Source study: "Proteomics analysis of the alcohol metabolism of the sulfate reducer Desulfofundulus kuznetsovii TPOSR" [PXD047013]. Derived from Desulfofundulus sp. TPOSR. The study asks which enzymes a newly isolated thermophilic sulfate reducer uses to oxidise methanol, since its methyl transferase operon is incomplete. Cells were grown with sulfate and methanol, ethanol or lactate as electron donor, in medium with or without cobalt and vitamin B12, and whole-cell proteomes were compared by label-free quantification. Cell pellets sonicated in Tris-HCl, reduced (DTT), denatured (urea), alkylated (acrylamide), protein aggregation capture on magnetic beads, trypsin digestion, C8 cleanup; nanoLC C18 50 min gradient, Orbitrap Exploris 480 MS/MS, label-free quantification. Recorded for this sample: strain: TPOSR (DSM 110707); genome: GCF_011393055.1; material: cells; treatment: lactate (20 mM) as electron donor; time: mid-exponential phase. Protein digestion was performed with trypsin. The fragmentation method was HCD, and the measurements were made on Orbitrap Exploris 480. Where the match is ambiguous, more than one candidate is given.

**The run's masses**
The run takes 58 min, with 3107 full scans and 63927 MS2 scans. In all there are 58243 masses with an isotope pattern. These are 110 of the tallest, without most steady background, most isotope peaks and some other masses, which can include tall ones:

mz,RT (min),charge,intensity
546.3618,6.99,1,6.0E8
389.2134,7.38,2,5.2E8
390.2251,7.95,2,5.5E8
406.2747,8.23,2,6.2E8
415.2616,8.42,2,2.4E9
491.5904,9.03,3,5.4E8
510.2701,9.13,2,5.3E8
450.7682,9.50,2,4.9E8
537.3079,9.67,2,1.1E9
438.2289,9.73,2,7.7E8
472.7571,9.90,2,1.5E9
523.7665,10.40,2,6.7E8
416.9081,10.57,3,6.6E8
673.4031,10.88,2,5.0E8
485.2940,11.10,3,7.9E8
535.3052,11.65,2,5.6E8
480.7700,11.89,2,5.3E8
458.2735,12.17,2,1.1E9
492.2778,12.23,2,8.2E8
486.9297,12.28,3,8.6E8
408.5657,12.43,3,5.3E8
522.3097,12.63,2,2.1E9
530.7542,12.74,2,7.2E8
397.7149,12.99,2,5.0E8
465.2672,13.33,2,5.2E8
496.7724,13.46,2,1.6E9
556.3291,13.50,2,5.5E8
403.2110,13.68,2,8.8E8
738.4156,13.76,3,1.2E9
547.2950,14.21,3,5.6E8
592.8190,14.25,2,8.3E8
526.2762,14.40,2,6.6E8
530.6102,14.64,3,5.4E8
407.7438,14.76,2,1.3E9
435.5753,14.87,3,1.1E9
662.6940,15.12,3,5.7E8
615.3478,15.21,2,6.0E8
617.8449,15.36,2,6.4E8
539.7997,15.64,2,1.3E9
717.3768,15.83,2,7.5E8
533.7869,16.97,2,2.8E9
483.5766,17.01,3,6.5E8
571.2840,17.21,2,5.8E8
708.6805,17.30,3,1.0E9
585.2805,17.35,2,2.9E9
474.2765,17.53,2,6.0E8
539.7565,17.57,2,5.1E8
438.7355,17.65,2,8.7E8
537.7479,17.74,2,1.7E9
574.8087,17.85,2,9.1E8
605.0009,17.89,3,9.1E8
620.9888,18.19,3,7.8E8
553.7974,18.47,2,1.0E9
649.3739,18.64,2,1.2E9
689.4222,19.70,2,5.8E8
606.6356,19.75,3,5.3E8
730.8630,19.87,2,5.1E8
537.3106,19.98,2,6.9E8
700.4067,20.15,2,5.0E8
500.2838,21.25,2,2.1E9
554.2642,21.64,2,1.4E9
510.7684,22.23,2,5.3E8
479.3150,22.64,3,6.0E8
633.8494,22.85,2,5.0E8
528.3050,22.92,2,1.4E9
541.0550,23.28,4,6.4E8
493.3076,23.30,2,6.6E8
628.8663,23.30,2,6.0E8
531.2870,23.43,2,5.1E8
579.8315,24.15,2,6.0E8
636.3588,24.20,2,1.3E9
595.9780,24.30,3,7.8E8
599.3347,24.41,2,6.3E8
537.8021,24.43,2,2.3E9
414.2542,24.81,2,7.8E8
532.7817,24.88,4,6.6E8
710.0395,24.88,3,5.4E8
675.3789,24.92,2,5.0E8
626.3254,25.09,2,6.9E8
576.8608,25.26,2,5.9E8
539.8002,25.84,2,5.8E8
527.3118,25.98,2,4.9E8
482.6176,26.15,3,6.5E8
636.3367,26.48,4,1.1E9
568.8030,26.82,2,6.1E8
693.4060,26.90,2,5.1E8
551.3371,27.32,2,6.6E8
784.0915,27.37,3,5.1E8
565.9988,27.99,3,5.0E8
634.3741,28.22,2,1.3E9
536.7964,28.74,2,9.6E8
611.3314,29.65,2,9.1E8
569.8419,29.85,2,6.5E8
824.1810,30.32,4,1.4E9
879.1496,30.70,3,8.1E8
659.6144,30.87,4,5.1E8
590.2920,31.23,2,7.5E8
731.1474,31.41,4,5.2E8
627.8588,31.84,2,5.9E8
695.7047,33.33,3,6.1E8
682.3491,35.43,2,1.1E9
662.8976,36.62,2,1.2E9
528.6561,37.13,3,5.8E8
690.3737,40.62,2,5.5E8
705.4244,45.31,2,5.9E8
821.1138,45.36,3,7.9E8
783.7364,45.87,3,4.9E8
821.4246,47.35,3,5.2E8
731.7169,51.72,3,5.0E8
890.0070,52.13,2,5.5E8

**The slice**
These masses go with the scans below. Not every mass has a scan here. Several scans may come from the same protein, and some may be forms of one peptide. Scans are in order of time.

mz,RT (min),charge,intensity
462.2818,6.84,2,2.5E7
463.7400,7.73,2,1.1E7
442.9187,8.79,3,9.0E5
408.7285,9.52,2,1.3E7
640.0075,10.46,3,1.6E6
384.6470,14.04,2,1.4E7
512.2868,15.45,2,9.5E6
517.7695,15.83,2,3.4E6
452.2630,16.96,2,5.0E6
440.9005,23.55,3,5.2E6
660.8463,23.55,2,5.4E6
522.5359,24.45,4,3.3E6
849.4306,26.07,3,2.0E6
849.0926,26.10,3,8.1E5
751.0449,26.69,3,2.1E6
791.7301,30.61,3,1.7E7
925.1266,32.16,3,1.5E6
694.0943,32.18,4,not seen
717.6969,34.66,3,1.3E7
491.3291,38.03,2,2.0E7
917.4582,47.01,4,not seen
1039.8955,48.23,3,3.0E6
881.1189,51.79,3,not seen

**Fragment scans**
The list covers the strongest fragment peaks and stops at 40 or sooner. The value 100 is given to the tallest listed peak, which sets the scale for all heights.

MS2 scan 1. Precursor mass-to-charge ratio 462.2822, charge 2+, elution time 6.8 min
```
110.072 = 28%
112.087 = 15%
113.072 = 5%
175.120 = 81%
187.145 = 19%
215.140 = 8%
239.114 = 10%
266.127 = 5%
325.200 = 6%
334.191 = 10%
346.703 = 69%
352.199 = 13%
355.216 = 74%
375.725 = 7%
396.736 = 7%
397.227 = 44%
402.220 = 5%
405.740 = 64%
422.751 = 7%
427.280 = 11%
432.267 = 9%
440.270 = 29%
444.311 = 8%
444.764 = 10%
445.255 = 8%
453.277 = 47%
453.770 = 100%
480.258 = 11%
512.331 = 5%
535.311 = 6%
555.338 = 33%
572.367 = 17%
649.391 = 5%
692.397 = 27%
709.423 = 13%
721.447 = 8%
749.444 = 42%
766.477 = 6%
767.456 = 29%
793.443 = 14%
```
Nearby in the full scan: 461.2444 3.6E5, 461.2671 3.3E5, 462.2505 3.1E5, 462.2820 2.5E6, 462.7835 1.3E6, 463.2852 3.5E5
Leading candidate: ITHQLRR
Assignment confidence: confident, 99%
Source protein: Valine--tRNA ligase (valS, A0A1M6FKP0, Desulfofundulus thermosubterraneus)
Identified fragments: 110.07 H immonium, 112.09 R-NH3 immonium, 175.12 y1+, 187.15 a2+, 215.14 b2+, 239.11 int TH, 266.13 int HQ, 334.19 b3-H2O+, 346.70 y5-NH3++, 352.20 b3+, 355.22 y5++, 396.74 y6-H2O++, 397.23 y6-NH3++, 405.74 y6++, 427.28 y3-NH3+, 444.31 y3+, 453.28 precursor-H2O++, 453.77 precursor-NH3++, 480.26 b4+, 535.31 int HQLR, 555.34 y4-NH3+, 572.37 y4+, 692.40 y5-NH3+, 709.42 y5+, 721.45 a6+, 749.44 b6+, 793.44 y6-NH3+

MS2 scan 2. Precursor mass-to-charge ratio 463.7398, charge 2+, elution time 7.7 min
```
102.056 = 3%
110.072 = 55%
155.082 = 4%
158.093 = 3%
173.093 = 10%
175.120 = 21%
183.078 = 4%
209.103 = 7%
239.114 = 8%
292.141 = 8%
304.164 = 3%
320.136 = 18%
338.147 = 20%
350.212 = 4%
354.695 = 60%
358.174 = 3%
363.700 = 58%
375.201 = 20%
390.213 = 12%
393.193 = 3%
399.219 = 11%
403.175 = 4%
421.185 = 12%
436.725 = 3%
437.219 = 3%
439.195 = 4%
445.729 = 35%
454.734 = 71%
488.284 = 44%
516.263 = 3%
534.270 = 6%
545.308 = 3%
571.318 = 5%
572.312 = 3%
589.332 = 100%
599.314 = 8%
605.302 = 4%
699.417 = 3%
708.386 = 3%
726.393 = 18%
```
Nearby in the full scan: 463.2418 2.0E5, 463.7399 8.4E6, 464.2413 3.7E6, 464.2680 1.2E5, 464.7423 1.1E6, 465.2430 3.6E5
Leading candidate: no confident match

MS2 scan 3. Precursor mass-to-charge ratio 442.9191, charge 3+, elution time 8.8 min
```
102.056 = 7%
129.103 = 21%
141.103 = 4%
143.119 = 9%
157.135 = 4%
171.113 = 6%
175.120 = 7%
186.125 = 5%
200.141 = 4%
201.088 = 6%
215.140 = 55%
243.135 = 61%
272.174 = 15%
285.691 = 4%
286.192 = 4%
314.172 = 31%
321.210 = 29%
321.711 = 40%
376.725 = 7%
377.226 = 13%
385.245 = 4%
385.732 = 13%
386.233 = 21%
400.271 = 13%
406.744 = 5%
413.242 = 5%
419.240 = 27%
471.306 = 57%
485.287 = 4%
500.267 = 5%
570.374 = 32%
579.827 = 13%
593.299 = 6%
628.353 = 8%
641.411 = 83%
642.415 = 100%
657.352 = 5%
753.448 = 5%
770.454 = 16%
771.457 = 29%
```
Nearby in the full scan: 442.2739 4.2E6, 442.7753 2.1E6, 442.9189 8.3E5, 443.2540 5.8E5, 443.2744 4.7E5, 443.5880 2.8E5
Leading candidate: APAEVVEKEKAR
Assignment confidence: fairly confident, 90%
Source protein: Valine--tRNA ligase (valS, A0A1M6FKP0, Desulfofundulus thermosubterraneus)
Identified fragments: 102.06 E immonium, 141.10 a2+, 175.12 y1+, 419.24 y11+++, 485.29 y4-H2O+, 579.83 y10++, 628.35 y11++

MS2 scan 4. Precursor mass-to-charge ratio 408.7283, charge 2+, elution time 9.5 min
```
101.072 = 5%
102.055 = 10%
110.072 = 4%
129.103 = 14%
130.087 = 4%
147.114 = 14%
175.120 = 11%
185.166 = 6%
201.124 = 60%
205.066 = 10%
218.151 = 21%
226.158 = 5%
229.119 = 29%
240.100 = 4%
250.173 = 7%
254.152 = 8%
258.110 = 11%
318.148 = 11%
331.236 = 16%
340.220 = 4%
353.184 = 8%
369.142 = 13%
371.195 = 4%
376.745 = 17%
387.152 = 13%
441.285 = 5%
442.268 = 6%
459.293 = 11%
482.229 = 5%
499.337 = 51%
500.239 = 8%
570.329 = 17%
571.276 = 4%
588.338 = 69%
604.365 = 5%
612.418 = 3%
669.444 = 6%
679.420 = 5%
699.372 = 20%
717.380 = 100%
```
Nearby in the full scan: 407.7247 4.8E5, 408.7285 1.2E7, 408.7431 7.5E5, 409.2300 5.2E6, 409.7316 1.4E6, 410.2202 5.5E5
Leading candidate: VEEQLAK
Assignment confidence: confident, 99%
Source protein: Valine--tRNA ligase (valS, A0A1M6FKP0, Desulfofundulus thermosubterraneus)
Identified fragments: 101.07 Q immonium, 102.06 E immonium, 129.10 y1-H2O+, 130.09 y1-NH3+, 147.11 y1+, 201.12 a2+, 218.15 y2+, 229.12 b2+, 240.10 int EQ-H2O, 258.11 int EQ, 331.24 y3+, 353.18 int EQL-H2O, 369.14 int EEQ-H2O, 371.20 int EQL, 387.15 int EEQ, 441.29 y4-H2O+, 442.27 y4-NH3+, 459.29 y4+, 500.24 int EEQL, 570.33 y5-H2O+, 588.34 y5+, 699.37 y6-H2O+, 717.38 y6+

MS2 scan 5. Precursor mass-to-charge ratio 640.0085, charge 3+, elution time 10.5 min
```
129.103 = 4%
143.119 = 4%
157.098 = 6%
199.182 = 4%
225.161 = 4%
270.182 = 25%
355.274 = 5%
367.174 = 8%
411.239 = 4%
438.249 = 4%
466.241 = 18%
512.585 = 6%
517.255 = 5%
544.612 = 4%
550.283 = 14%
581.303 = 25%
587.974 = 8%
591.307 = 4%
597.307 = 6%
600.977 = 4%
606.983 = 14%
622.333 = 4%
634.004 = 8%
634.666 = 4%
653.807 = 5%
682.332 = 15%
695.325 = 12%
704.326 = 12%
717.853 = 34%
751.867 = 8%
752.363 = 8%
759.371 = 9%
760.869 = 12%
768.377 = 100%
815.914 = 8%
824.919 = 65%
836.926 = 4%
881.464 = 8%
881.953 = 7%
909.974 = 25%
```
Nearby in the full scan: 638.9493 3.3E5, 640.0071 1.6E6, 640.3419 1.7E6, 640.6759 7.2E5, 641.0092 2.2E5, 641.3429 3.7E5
Leading candidate: VGILTASDKGSRGEREDK
Assignment confidence: confident, 99%
Source protein: Molybdopterin adenylyltransferase (GFC01_02500, A0A6N7IMH3, Desulfofundulus thermobenzoicus)
Identified fragments: 129.10 a2+, 157.10 b2+, 270.18 b3+, 367.17 y6++, 517.26 y9++, 550.28 y15+++, 581.30 y10++, 587.97 y16+++, 606.98 y17+++, 634.00 precursor-H2O+++, 682.33 y12++, 717.85 y13++, 759.37 y14-H2O++, 768.38 y14++, 815.91 y15-H2O++, 824.92 y15++, 881.46 y16++, 909.97 y17++

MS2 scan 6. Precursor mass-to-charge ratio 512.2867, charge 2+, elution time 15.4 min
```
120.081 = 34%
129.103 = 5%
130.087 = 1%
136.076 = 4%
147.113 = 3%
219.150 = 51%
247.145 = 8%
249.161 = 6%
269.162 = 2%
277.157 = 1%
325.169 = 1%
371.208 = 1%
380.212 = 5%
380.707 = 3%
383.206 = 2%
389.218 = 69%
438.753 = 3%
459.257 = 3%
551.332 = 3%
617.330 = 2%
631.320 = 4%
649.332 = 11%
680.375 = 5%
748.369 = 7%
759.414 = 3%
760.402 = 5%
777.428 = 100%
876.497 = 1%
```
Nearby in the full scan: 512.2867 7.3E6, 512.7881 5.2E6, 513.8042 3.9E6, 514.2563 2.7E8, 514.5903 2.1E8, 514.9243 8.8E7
Leading candidate: FVPERFTK
Assignment confidence: fairly confident, 90%
Source protein: Valine--tRNA ligase (valS, A0A1M6FKP0, Desulfofundulus thermosubterraneus)
Identified fragments: 120.08 F immonium, 129.10 y1-H2O+, 130.09 y1-NH3+, 147.11 y1+, 219.15 a2+, 247.15 b2+, 380.21 y6-H2O++, 380.71 y6-NH3++, 383.21 int PER, 389.22 y6++, 438.75 y7++, 551.33 y4+, 631.32 int PERFT, 680.38 y5+, 759.41 y6-H2O+, 760.40 y6-NH3+, 777.43 y6+, 876.50 y7+

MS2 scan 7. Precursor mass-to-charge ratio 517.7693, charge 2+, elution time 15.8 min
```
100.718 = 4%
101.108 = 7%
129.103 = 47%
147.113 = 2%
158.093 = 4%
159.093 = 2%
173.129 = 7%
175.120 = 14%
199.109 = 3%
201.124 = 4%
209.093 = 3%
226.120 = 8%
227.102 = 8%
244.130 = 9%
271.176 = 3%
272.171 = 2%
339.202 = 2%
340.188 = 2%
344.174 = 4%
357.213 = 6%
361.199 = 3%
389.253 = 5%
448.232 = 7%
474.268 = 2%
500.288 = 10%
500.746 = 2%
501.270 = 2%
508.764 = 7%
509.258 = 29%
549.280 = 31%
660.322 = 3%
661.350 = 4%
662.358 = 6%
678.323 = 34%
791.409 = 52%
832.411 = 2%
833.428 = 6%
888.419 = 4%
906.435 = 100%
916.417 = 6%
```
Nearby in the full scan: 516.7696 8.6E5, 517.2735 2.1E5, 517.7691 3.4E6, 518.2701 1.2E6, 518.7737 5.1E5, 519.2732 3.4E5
Leading candidate: KDLETSWR
Assignment confidence: confident, 99%
Source protein: Uncharacterized protein (SAMN02745219_03492, A0A1M6MPA7, Desulfofundulus thermosubterraneus)
Identified fragments: 101.11 a1+, 158.09 y1-NH3+, 159.09 W immonium, 175.12 y1+, 226.12 b2-H2O+, 227.10 b2-NH3+, 244.13 b2+, 339.20 b3-H2O+, 340.19 b3-NH3+, 344.17 y2-NH3+, 357.21 b3+, 361.20 y2+, 448.23 y3+, 508.76 precursor-H2O++, 509.26 precursor-NH3++, 549.28 y4+, 678.32 y5+, 791.41 y6+, 888.42 y7-H2O+, 906.44 y7+

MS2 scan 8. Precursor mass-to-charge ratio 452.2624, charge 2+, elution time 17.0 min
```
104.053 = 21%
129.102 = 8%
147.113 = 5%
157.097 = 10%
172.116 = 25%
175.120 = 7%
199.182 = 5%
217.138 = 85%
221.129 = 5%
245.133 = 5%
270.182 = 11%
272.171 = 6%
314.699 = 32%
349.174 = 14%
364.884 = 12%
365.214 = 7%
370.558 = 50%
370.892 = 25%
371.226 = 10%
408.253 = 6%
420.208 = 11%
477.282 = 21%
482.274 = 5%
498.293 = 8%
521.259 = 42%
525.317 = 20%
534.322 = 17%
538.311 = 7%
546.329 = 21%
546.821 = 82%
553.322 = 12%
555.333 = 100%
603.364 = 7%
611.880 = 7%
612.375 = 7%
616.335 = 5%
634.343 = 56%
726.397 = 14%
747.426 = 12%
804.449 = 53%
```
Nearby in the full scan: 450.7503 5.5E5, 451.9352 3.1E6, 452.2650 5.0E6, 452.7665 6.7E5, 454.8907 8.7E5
Leading candidate: VGILTASDK
Assignment confidence: confident, 99%
Source protein: Molybdopterin adenylyltransferase (GFC01_02500, A0A6N7IMH3, Desulfofundulus thermobenzoicus)
Identified fragments: 129.10 a2+, 147.11 y1+, 157.10 b2+, 270.18 b3+, 349.17 y3+, 365.21 y7-H2O++, 420.21 y4+, 521.26 y5+, 616.34 y6-H2O+, 634.34 y6+, 747.43 y7+, 804.45 y8+

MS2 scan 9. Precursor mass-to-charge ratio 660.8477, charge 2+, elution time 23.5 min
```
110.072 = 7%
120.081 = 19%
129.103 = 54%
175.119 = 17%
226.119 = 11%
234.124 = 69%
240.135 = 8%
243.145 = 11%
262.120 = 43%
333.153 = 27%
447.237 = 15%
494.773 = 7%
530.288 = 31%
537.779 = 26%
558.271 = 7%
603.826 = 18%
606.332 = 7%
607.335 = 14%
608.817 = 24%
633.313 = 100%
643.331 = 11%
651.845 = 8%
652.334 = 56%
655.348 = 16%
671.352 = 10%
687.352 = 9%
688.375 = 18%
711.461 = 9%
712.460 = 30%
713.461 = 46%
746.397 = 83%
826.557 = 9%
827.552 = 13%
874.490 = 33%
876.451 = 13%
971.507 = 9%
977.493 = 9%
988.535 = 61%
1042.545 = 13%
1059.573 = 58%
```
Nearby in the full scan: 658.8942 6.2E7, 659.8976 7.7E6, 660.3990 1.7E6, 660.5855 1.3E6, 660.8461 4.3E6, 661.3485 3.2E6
Leading candidate: NFANKIWNASR
Assignment confidence: confident, 99%
Source protein: Valine--tRNA ligase (valS, A0A1M6FKP0, Desulfofundulus thermosubterraneus)
Identified fragments: 120.08 F immonium, 175.12 y1+, 234.12 a2+, 243.15 int NK, 262.12 b2+, 333.15 b3+, 447.24 y4+, 494.77 y8++, 530.29 y9++, 558.27 b5-NH3+, 603.83 y10++, 633.31 y5+, 651.85 precursor-H2O++, 652.33 precursor-NH3++, 671.35 b6-NH3+, 688.38 b6+, 746.40 y6+, 874.49 y7+, 971.51 y8-NH3+, 988.54 y8+, 1042.55 y9-NH3+, 1059.57 y9+

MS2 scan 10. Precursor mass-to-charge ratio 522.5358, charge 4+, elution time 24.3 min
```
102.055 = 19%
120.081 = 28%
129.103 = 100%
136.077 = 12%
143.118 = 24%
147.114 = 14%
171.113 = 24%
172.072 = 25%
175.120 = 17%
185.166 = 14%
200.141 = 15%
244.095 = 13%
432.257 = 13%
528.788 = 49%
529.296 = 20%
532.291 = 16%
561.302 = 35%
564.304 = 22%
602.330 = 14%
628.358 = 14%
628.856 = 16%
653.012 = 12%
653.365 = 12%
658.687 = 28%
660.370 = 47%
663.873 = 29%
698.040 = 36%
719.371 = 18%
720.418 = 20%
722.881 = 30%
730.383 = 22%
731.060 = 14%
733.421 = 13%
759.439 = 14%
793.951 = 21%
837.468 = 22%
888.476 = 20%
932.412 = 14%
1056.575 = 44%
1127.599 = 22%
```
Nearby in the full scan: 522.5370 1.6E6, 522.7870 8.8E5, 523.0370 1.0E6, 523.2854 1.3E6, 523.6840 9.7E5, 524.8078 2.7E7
Leading candidate: LGNESFLAKAPAEVVEK[+27.9949]EK
Assignment confidence: fairly confident, 85%
Not ruled out: other [doubtful, 15%]
Source protein: Valine--tRNA ligase (valS, A0A1M6FKP0, Desulfofundulus thermosubterraneus)
Identified fragments: 102.06 E immonium, 120.08 F immonium, 129.10 y1-H2O+, 143.12 a2+, 147.11 y1+, 171.11 b2+, 172.07 int GN, 200.14 int AK, 244.10 int NE, 432.26 y3+, 528.79 y9++, 561.30 y4+, 564.30 y10++, 628.36 y11++, 628.86 y11++ 13C, 658.69 y18+++, 660.37 y5+, 663.87 y12++, 720.42 y13++, 759.44 y6+, 793.95 y14++, 837.47 y15++, 888.48 y7+, 1056.58 y9+, 1127.60 y10+

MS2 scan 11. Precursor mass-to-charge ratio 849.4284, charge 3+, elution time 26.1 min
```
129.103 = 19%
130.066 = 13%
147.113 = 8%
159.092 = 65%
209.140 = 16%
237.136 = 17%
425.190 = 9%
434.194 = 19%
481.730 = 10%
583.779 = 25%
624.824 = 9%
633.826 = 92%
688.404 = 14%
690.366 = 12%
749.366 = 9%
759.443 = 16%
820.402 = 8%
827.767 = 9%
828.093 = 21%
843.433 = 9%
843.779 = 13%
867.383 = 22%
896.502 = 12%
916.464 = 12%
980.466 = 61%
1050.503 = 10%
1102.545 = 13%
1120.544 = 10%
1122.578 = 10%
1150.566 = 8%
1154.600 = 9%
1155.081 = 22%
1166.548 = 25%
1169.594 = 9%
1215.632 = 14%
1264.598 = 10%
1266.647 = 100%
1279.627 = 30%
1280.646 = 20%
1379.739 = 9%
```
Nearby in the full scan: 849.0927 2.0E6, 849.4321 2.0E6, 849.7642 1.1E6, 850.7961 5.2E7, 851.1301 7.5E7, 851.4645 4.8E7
Leading candidate: RM[+15.9949]QGYNTLWLPGTDHAGIATQAK at M+1
Assignment confidence: fairly confident, 90%
Source protein: Valine--tRNA ligase (valS, A0A1M6FKP0, Desulfofundulus thermosubterraneus)
Identified fragments: 129.10 y1-H2O+, 147.11 y1+, 159.09 W immonium, 425.19 b7-H2O++, 434.19 b7++, 481.73 b8-H2O++, 583.78 b9++, 624.82 y13-H2O++, 633.83 y13++, 688.40 y7+, 690.37 y14++, 759.44 y8+, 827.77 precursor-CH4SO+++, 843.43 precursor-NH3+++, 867.38 b7+, 896.50 y9+, 916.46 b8-CH4SO+, 980.47 b8+, 1102.55 b9-CH4SO+, 1166.55 b9+, 1169.59 y12+, 1215.63 b10-CH4SO+, 1266.65 y13+, 1279.63 b10+, 1379.74 y14+

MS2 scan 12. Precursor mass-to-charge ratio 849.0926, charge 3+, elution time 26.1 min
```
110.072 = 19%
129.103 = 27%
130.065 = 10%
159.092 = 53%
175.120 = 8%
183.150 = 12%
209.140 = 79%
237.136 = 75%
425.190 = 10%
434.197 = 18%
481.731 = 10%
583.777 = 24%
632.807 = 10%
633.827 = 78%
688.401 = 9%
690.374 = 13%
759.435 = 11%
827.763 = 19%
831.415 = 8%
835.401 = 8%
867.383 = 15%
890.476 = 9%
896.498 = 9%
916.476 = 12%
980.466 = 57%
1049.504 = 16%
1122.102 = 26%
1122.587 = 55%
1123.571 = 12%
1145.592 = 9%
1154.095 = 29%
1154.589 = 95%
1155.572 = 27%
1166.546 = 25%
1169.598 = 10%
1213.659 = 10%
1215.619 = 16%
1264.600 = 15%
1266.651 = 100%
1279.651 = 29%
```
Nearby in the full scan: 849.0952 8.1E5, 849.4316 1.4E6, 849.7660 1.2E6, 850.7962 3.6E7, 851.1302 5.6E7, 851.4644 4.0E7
Leading candidate: RM[+15.9949]QGYNTLWLPGTDHAGIATQAK
Assignment confidence: fairly confident, 90%
Source protein: Valine--tRNA ligase (valS, A0A1M6FKP0, Desulfofundulus thermosubterraneus)
Identified fragments: 110.07 H immonium, 129.10 y1-H2O+, 159.09 W immonium, 425.19 b7-H2O++, 434.20 b7++, 481.73 b8-H2O++, 583.78 b9++, 633.83 y13++, 688.40 y7+, 690.37 y14++, 759.44 y8+, 827.76 precursor-CH4SO+++, 867.38 b7+, 890.48 y17++, 896.50 y9+, 980.47 b8+, 1155.57 b21-H2O++, 1166.55 b9+, 1169.60 y12+, 1266.65 y13+

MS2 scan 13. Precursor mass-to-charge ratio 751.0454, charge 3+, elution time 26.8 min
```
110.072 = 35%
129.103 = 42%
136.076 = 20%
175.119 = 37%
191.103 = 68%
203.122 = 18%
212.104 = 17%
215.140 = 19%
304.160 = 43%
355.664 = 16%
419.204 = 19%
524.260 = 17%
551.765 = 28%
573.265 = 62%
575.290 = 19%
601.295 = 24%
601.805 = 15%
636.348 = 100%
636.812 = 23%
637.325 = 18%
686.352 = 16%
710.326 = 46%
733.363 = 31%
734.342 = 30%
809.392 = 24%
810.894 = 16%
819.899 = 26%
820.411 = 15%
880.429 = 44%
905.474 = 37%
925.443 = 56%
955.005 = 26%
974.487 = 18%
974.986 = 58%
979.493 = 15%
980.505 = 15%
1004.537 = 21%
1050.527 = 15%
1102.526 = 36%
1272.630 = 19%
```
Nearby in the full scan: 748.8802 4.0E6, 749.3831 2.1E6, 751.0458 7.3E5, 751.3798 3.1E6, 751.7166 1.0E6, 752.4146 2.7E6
Leading candidate: TTRPETMLGDVAVAVHPGDER
Assignment confidence: confident, 99%
Source protein: Valine--tRNA ligase (valS, A0A1M6FKP0, Desulfofundulus thermosubterraneus)
Identified fragments: 110.07 H immonium, 175.12 y1+, 304.16 y2+, 355.66 y6++, 551.77 b10++, 573.27 y5+, 601.30 b11++, 636.81 b12++, 686.35 b6+, 710.33 y6+, 809.39 y7+, 880.43 y8+, 974.49 b19++, 979.49 y9+, 1050.53 y10+, 1102.53 b10+, 1272.63 b12+

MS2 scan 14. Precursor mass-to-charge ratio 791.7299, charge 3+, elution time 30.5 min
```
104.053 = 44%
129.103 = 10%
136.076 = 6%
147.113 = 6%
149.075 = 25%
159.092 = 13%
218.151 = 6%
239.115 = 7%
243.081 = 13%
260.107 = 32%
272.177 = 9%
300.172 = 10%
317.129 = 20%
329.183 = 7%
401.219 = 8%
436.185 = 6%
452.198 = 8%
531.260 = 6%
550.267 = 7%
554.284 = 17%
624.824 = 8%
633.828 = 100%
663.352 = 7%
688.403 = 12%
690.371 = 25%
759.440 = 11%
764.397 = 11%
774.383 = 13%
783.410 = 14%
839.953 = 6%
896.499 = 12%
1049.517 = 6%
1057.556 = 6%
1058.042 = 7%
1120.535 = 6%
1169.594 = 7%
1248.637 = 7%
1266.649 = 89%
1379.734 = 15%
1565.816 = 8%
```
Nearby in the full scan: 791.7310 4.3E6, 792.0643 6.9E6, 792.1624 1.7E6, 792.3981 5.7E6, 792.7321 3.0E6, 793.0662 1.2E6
Against scan 12, the neutral mass is about 172.09 Da lighter. The peaks in common include that scan's y7+, y8+, y9+, y12+, y13+, y13++ and y14++.
Leading candidate: MQGYNTLWLPGTDHAGIATQAK
Assignment confidence: confident, 99%
Source protein: Valine--tRNA ligase (valS, A0A1M6FKP0, Desulfofundulus thermosubterraneus)
Identified fragments: 104.05 M immonium, 129.10 y1-H2O+, 136.08 Y immonium, 147.11 y1+, 159.09 W immonium, 218.15 y2+, 243.08 b2-NH3+, 260.11 b2+, 272.18 int LW-CO, 300.17 int LW, 317.13 b3+, 329.18 y3-NH3+, 401.22 int TLW, 436.19 int GYNT, 624.82 y13-H2O++, 633.83 y13++, 688.40 y7+, 690.37 y14++, 759.44 y8+, 783.41 y15++, 839.95 y16++, 896.50 y9+, 1169.59 y12+, 1248.64 y13-H2O+, 1266.65 y13+, 1379.73 y14+, 1565.82 y15+

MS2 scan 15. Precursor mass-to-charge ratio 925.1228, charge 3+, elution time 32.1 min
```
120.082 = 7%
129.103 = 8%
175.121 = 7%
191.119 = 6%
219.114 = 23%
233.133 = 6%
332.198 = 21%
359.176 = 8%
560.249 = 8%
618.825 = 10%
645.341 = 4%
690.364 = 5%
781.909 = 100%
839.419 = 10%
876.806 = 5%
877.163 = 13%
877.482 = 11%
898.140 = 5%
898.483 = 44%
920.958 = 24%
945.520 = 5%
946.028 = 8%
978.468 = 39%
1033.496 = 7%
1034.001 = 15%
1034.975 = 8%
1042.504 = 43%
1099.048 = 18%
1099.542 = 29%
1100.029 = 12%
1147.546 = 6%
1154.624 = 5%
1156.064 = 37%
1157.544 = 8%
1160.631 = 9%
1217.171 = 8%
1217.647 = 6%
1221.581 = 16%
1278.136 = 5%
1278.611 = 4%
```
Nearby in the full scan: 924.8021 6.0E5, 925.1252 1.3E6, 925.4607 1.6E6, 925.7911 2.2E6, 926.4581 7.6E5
Leading candidate: FALMNLQDYDPASAPGREAHTLAD[+14.0157]R
Assignment confidence: doubtful, 35%
Not ruled out: FALMNLQDYDPASAPGRE[+14.0157]AHTLADR [doubtful, 30%]; FALMNLQDYDPASAPGR[+14.0157]EAHTLADR [doubtful, 20%]; other [doubtful, 15%]
Source protein: Valine--tRNA ligase (valS, A0A1M6FKP0, Desulfofundulus thermosubterraneus)
Identified fragments under the best match: 120.08 F immonium, 175.12 y1+, 191.12 a2+, 219.11 b2+, 332.20 b3+, 359.18 int LMN, 560.25 b5-NH3+, 618.83 y11++, 645.34 y12-H2O++, 690.36 b6+, 781.91 y15++, 839.42 y16++, 920.96 y17++, 978.47 y18++, 1033.50 y19-H2O++, 1034.00 y19-H2O++ 13C, 1042.50 y19++, 1099.05 y20++, 1099.54 y20++ 13C, 1147.55 y21-NH3++, 1156.06 y21++, 1221.58 y22++, 1278.14 y23++

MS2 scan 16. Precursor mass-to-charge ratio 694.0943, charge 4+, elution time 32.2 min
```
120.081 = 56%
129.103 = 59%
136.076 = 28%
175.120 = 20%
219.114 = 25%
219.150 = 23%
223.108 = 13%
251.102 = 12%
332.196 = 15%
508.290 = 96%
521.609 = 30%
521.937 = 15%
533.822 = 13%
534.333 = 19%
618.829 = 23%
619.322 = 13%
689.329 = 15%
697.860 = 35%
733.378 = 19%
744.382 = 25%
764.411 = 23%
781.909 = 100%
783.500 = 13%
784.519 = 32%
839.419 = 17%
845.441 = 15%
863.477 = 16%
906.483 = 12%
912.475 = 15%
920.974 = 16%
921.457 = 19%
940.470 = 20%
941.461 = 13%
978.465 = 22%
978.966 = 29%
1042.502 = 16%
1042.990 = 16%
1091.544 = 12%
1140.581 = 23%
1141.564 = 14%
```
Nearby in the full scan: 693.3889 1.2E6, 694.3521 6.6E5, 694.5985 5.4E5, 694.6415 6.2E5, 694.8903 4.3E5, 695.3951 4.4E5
Leading candidate: FALMNLQDYDPASAPGREAHTLAD[+14.0157]R
Assignment confidence: doubtful, 20%
Not ruled out: FALMNLQDYDPASAPGRE[+14.0157]AHTLADR [doubtful, 10%]; FALMNLQDYDPASAPGR[+14.0157]EAHTLADR [doubtful, 5%]; other [leaning, 65%]
Source protein: Valine--tRNA ligase (valS, A0A1M6FKP0, Desulfofundulus thermosubterraneus), if the peptide is right
Identified fragments under the best match: 120.08 F immonium, 136.08 Y immonium, 175.12 y1+, 219.11 b2+, 332.20 b3+, 521.61 y15+++, 618.83 y11++, 697.86 y13++, 733.38 y14++, 781.91 y15++, 839.42 y16++, 978.47 y18++, 978.97 y18++ 13C, 1042.50 y19++

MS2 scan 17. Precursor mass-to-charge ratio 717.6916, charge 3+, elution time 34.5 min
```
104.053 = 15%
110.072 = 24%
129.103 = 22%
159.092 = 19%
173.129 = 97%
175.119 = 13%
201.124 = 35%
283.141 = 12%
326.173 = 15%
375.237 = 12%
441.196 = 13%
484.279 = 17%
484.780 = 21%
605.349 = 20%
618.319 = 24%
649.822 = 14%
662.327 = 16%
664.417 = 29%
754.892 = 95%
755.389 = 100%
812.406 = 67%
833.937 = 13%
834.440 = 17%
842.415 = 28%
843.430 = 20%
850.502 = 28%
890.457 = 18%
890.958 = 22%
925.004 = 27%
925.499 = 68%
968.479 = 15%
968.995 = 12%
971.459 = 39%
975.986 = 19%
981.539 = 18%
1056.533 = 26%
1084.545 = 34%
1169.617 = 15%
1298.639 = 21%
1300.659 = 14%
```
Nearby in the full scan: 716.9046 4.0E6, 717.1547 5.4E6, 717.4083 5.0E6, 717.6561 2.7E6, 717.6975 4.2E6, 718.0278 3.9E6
Leading candidate: SLGNGVDPIDVIESHGADSLR
Assignment confidence: fairly confident, 90%
Source protein: Valine--tRNA ligase (valS, A0A1M6FKP0, Desulfofundulus thermosubterraneus)
Identified fragments: 110.07 H immonium, 173.13 a2+, 175.12 y1+, 201.12 b2+, 326.17 int DPI, 375.24 y3+, 618.32 y6+, 649.82 y12++, 754.89 y14++, 755.39 y7+, 812.41 y15++, 842.42 y8+, 890.46 y17++, 890.96 y17++ 13C, 968.48 b10+, 971.46 y9+, 975.99 y19++, 1084.55 y10+, 1298.64 y12+

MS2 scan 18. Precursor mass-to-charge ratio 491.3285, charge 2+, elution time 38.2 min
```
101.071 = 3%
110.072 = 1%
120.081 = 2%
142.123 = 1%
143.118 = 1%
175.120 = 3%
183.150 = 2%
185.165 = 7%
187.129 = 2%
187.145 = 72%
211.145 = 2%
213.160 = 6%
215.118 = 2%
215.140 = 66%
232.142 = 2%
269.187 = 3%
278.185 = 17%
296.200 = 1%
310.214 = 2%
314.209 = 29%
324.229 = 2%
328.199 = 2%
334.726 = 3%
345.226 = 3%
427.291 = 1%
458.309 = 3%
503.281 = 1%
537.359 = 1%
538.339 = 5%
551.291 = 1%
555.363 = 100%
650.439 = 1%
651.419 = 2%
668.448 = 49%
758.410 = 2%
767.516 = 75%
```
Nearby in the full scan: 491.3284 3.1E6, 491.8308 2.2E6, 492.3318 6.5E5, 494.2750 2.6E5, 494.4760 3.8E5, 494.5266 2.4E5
Leading candidate: TLVLPLLGR
Assignment confidence: confident, 99%
Source protein: Valine--tRNA ligase (valS, A0A1M6FKP0, Desulfofundulus thermosubterraneus)
Identified fragments: 175.12 y1+, 183.15 int LP-CO, 185.17 int LV-CO, 187.15 a2+, 211.15 int LP, 213.16 int LV, 215.14 b2+, 232.14 y2+, 278.19 y5++, 296.20 b3-H2O+, 310.21 int VLP, 314.21 b3+, 324.23 int LPL, 328.20 y3-NH3+, 334.73 y6++, 345.23 y3+, 427.29 b4+, 458.31 y4+, 538.34 y5-NH3+, 555.36 y5+, 651.42 y6-NH3+, 668.45 y6+, 767.52 y7+

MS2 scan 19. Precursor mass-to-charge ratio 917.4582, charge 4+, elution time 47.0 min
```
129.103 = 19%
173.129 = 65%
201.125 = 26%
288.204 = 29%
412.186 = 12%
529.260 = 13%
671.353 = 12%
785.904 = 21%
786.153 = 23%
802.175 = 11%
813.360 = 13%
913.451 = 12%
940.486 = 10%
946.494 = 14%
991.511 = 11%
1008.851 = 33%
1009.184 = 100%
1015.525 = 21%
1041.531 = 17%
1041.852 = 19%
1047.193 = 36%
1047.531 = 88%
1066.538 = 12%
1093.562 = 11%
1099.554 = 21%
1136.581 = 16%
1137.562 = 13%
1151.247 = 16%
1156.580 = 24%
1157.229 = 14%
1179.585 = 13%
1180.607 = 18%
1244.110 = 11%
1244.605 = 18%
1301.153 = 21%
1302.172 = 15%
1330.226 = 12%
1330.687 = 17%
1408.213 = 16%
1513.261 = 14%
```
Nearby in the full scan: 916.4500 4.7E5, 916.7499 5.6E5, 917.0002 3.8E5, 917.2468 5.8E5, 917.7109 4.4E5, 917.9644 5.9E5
Leading candidate: SLGNGVDPIDVIESHGADSLRFMLVTGNTPGNDLR
Assignment confidence: tentative, 60%
Not ruled out: other [tentative, 40%]
Source protein: Valine--tRNA ligase (valS, A0A1M6FKP0, Desulfofundulus thermosubterraneus), if the peptide is right
Identified fragments: 173.13 a2+, 201.13 b2+, 288.20 y2+, 412.19 b5-NH3+, 671.35 y6+, 1008.85 y28+++, 1009.18 y28+++ 13C, 1047.19 y29+++, 1047.53 y29+++ 13C, 1179.59 y22++, 1244.11 y23++, 1244.61 y23++ 13C

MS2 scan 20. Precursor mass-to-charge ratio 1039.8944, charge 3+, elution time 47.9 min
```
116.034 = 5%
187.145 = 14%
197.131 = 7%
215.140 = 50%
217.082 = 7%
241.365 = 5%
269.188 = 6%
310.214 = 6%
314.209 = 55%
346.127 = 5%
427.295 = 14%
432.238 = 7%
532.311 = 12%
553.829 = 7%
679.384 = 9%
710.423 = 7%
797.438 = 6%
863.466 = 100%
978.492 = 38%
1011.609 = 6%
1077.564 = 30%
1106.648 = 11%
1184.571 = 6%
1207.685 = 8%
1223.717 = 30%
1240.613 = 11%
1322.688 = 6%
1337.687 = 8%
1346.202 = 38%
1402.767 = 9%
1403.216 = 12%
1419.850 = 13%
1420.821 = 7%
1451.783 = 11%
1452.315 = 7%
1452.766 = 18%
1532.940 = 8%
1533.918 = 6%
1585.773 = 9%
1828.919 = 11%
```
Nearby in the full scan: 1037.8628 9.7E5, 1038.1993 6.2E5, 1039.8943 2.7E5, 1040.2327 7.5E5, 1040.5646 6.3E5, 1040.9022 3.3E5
Leading candidate: TLVLPLVGREM[+15.9949]PVIAD[+14.0157]E[+14.0157]YVDPSFGTGAVK
Assignment confidence: doubtful, 10%
Not ruled out: TLVLPLVGRE[+14.0157]M[+15.9949]PVIAD[+14.0157]EYVDPSFGTGAVK [doubtful, 10%]; TLVLPLVGR[+14.0157]EM[+15.9949]PVIAD[+14.0157]EYVDPSFGTGAVK [doubtful, 5%]; other [leaning, 75%]
Source protein: a variant or close relative of Valine--tRNA ligase (valS, A0A1M6FKP0, Desulfofundulus thermosubterraneus), if the peptide is right
Identified fragments under the best match: 187.15 a2+, 197.13 b2-H2O+, 215.14 b2+, 310.21 int VLP, 314.21 b3+, 427.30 b4+, 432.24 y9++, 532.31 y6+, 679.38 y7+, 863.47 y9+, 978.49 y10+, 1077.56 y11+, 1207.69 b11-H2O+, 1240.61 y12+, 1337.69 y25-NH3++, 1346.20 y25++

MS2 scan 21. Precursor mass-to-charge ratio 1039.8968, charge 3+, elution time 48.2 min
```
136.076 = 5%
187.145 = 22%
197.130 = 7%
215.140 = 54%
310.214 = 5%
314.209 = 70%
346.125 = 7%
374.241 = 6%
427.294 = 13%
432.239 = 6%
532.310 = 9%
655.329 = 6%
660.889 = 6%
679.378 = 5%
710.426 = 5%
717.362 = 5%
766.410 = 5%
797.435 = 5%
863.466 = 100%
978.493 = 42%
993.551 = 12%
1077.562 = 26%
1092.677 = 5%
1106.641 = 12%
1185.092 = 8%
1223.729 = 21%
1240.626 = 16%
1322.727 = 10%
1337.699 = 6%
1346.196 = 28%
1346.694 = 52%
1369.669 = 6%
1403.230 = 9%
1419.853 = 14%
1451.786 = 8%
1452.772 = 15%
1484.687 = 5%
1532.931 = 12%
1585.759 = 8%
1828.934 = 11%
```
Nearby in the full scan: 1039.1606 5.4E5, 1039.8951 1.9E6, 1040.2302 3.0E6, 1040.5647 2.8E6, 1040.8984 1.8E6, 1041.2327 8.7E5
Leading candidate: TLVLPLLGREM[+15.9949]PVIAD[+14.0157]EYVDPSFGTGAVK
Assignment confidence: doubtful, 20%
Not ruled out: TLVLPLLGRE[+14.0157]M[+15.9949]PVIADEYVDPSFGTGAVK [doubtful, 5%]; TLVLPLLGR[+14.0157]EM[+15.9949]PVIADEYVDPSFGTGAVK [doubtful, 5%]; other [leaning, 70%]
Source protein: Valine--tRNA ligase (valS, A0A1M6FKP0, Desulfofundulus thermosubterraneus), if the peptide is right
Identified fragments under the best match: 136.08 Y immonium, 187.15 a2+, 197.13 b2-H2O+, 215.14 b2+, 310.21 int VLP, 314.21 b3+, 374.24 y4+, 427.29 b4+, 432.24 y9++, 532.31 y6+, 679.38 y7+, 766.41 y8+, 863.47 y9+, 978.49 y10+, 1077.56 y11+, 1092.68 b10+, 1240.63 y12+, 1346.20 y25++, 1346.69 y25++ 13C, 1369.67 y13+

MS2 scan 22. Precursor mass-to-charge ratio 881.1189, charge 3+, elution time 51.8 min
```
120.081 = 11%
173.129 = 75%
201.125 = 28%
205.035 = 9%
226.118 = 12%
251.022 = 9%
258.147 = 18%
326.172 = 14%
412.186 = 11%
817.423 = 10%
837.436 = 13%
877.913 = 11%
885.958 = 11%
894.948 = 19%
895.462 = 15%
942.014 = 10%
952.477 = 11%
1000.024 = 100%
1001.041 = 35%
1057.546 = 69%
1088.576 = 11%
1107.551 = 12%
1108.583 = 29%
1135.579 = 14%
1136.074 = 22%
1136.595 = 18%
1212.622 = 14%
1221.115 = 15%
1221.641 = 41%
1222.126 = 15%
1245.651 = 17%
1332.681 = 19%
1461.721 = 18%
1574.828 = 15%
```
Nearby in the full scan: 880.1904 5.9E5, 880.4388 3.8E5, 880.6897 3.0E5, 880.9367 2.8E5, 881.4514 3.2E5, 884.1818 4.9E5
Relative to scan 17, the neutral mass is about 490.28 Da heavier. Recurring here: that scan's b2+. Shifted by that mass: scan 17's y6+ to 1108.58 (y10+ here), y7+ to 1245.65 (y11+ here), y8+ to 1332.68 (y12+ here), y9+ to 1461.72 (y13+ here), y10+ to 1574.83 (y14+ here).
Leading candidate: SLGNGVDPIDVIESHGADSLRFMLV
Assignment confidence: confident, 99%
Source protein: Valine--tRNA ligase (valS, A0A1M6FKP0, Desulfofundulus thermosubterraneus)
Identified fragments: 120.08 F immonium, 173.13 a2+, 201.13 b2+, 258.15 b3+, 326.17 int DPI, 412.19 b5-NH3+, 837.44 y15++, 885.96 y16-H2O++, 894.95 y16++, 1000.02 y18++, 1057.55 y19++, 1108.58 y10+, 1135.58 y21++, 1136.07 y21++ 13C, 1221.12 y23++, 1245.65 y11+, 1332.68 y12+, 1461.72 y13+, 1574.83 y14+

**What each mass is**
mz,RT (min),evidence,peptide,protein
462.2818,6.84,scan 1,ITHQLRR,valS
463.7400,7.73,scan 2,unknown,-
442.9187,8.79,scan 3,APAEVVEKEKAR,valS
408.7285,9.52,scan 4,VEEQLAK,valS
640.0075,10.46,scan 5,VGILTASDKGSRGEREDK,Molybdopterin adenylyltransferase (A0A6N7IMH3)
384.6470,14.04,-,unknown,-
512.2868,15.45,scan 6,FVPERFTK,valS
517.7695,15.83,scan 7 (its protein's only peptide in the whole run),KDLETSWR,Uncharacterized protein (A0A1M6MPA7) (rests on one peptide)
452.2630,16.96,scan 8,VGILTASDK,Molybdopterin adenylyltransferase (A0A6N7IMH3)
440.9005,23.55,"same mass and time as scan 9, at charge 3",NFANKIWNASR,valS
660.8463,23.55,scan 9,NFANKIWNASR,valS
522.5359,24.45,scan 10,LGNESFLAKAPAEVVEK[+27.9949]EK,valS
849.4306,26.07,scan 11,RM[+15.9949]QGYNTLWLPGTDHAGIATQAK at M+1,valS
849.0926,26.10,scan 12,RM[+15.9949]QGYNTLWLPGTDHAGIATQAK,valS
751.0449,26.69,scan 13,TTRPETMLGDVAVAVHPGDER,valS
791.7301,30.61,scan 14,MQGYNTLWLPGTDHAGIATQAK,valS
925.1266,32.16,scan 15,FALMNLQDYDPASAPGREAHTLAD[+14.0157]R (site uncertain),valS
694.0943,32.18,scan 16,FALMNLQDYDPASAPGREAHTLAD[+14.0157]R (only a guess),"valS, if the peptide is right"
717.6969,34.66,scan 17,SLGNGVDPIDVIESHGADSLR,valS
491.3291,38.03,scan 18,TLVLPLLGR,valS
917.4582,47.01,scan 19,SLGNGVDPIDVIESHGADSLRFMLVTGNTPGNDLR (uncertain),"valS, if the peptide is right"
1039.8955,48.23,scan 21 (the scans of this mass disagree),TLVLPLLGREM[+15.9949]PVIAD[+14.0157]EYVDPSFGTGAVK (only a guess),"valS, if the peptide is right"
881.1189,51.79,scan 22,SLGNGVDPIDVIESHGADSLRFMLV,valS

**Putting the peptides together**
- Scans 1, 3, 4, 6, 9, 10, 11, 12, 13, 14, 15, 17, 18 and 22: 13 peptides of Valine--tRNA ligase (valS, A0A1M6FKP0, Desulfofundulus thermosubterraneus). These scans cover residues 71-100, 128-134, 218-238, 246-254, 383-390, 529-553, 574-609 and 841-861 of its 881 residues. Scans 16, 19, 20 and 21 may belong here too.
- Scans 5 and 8: 2 peptides of Molybdopterin adenylyltransferase (GFC01_02500, A0A6N7IMH3, Desulfofundulus thermobenzoicus). These scans cover residues 4-21 of its 168 residues.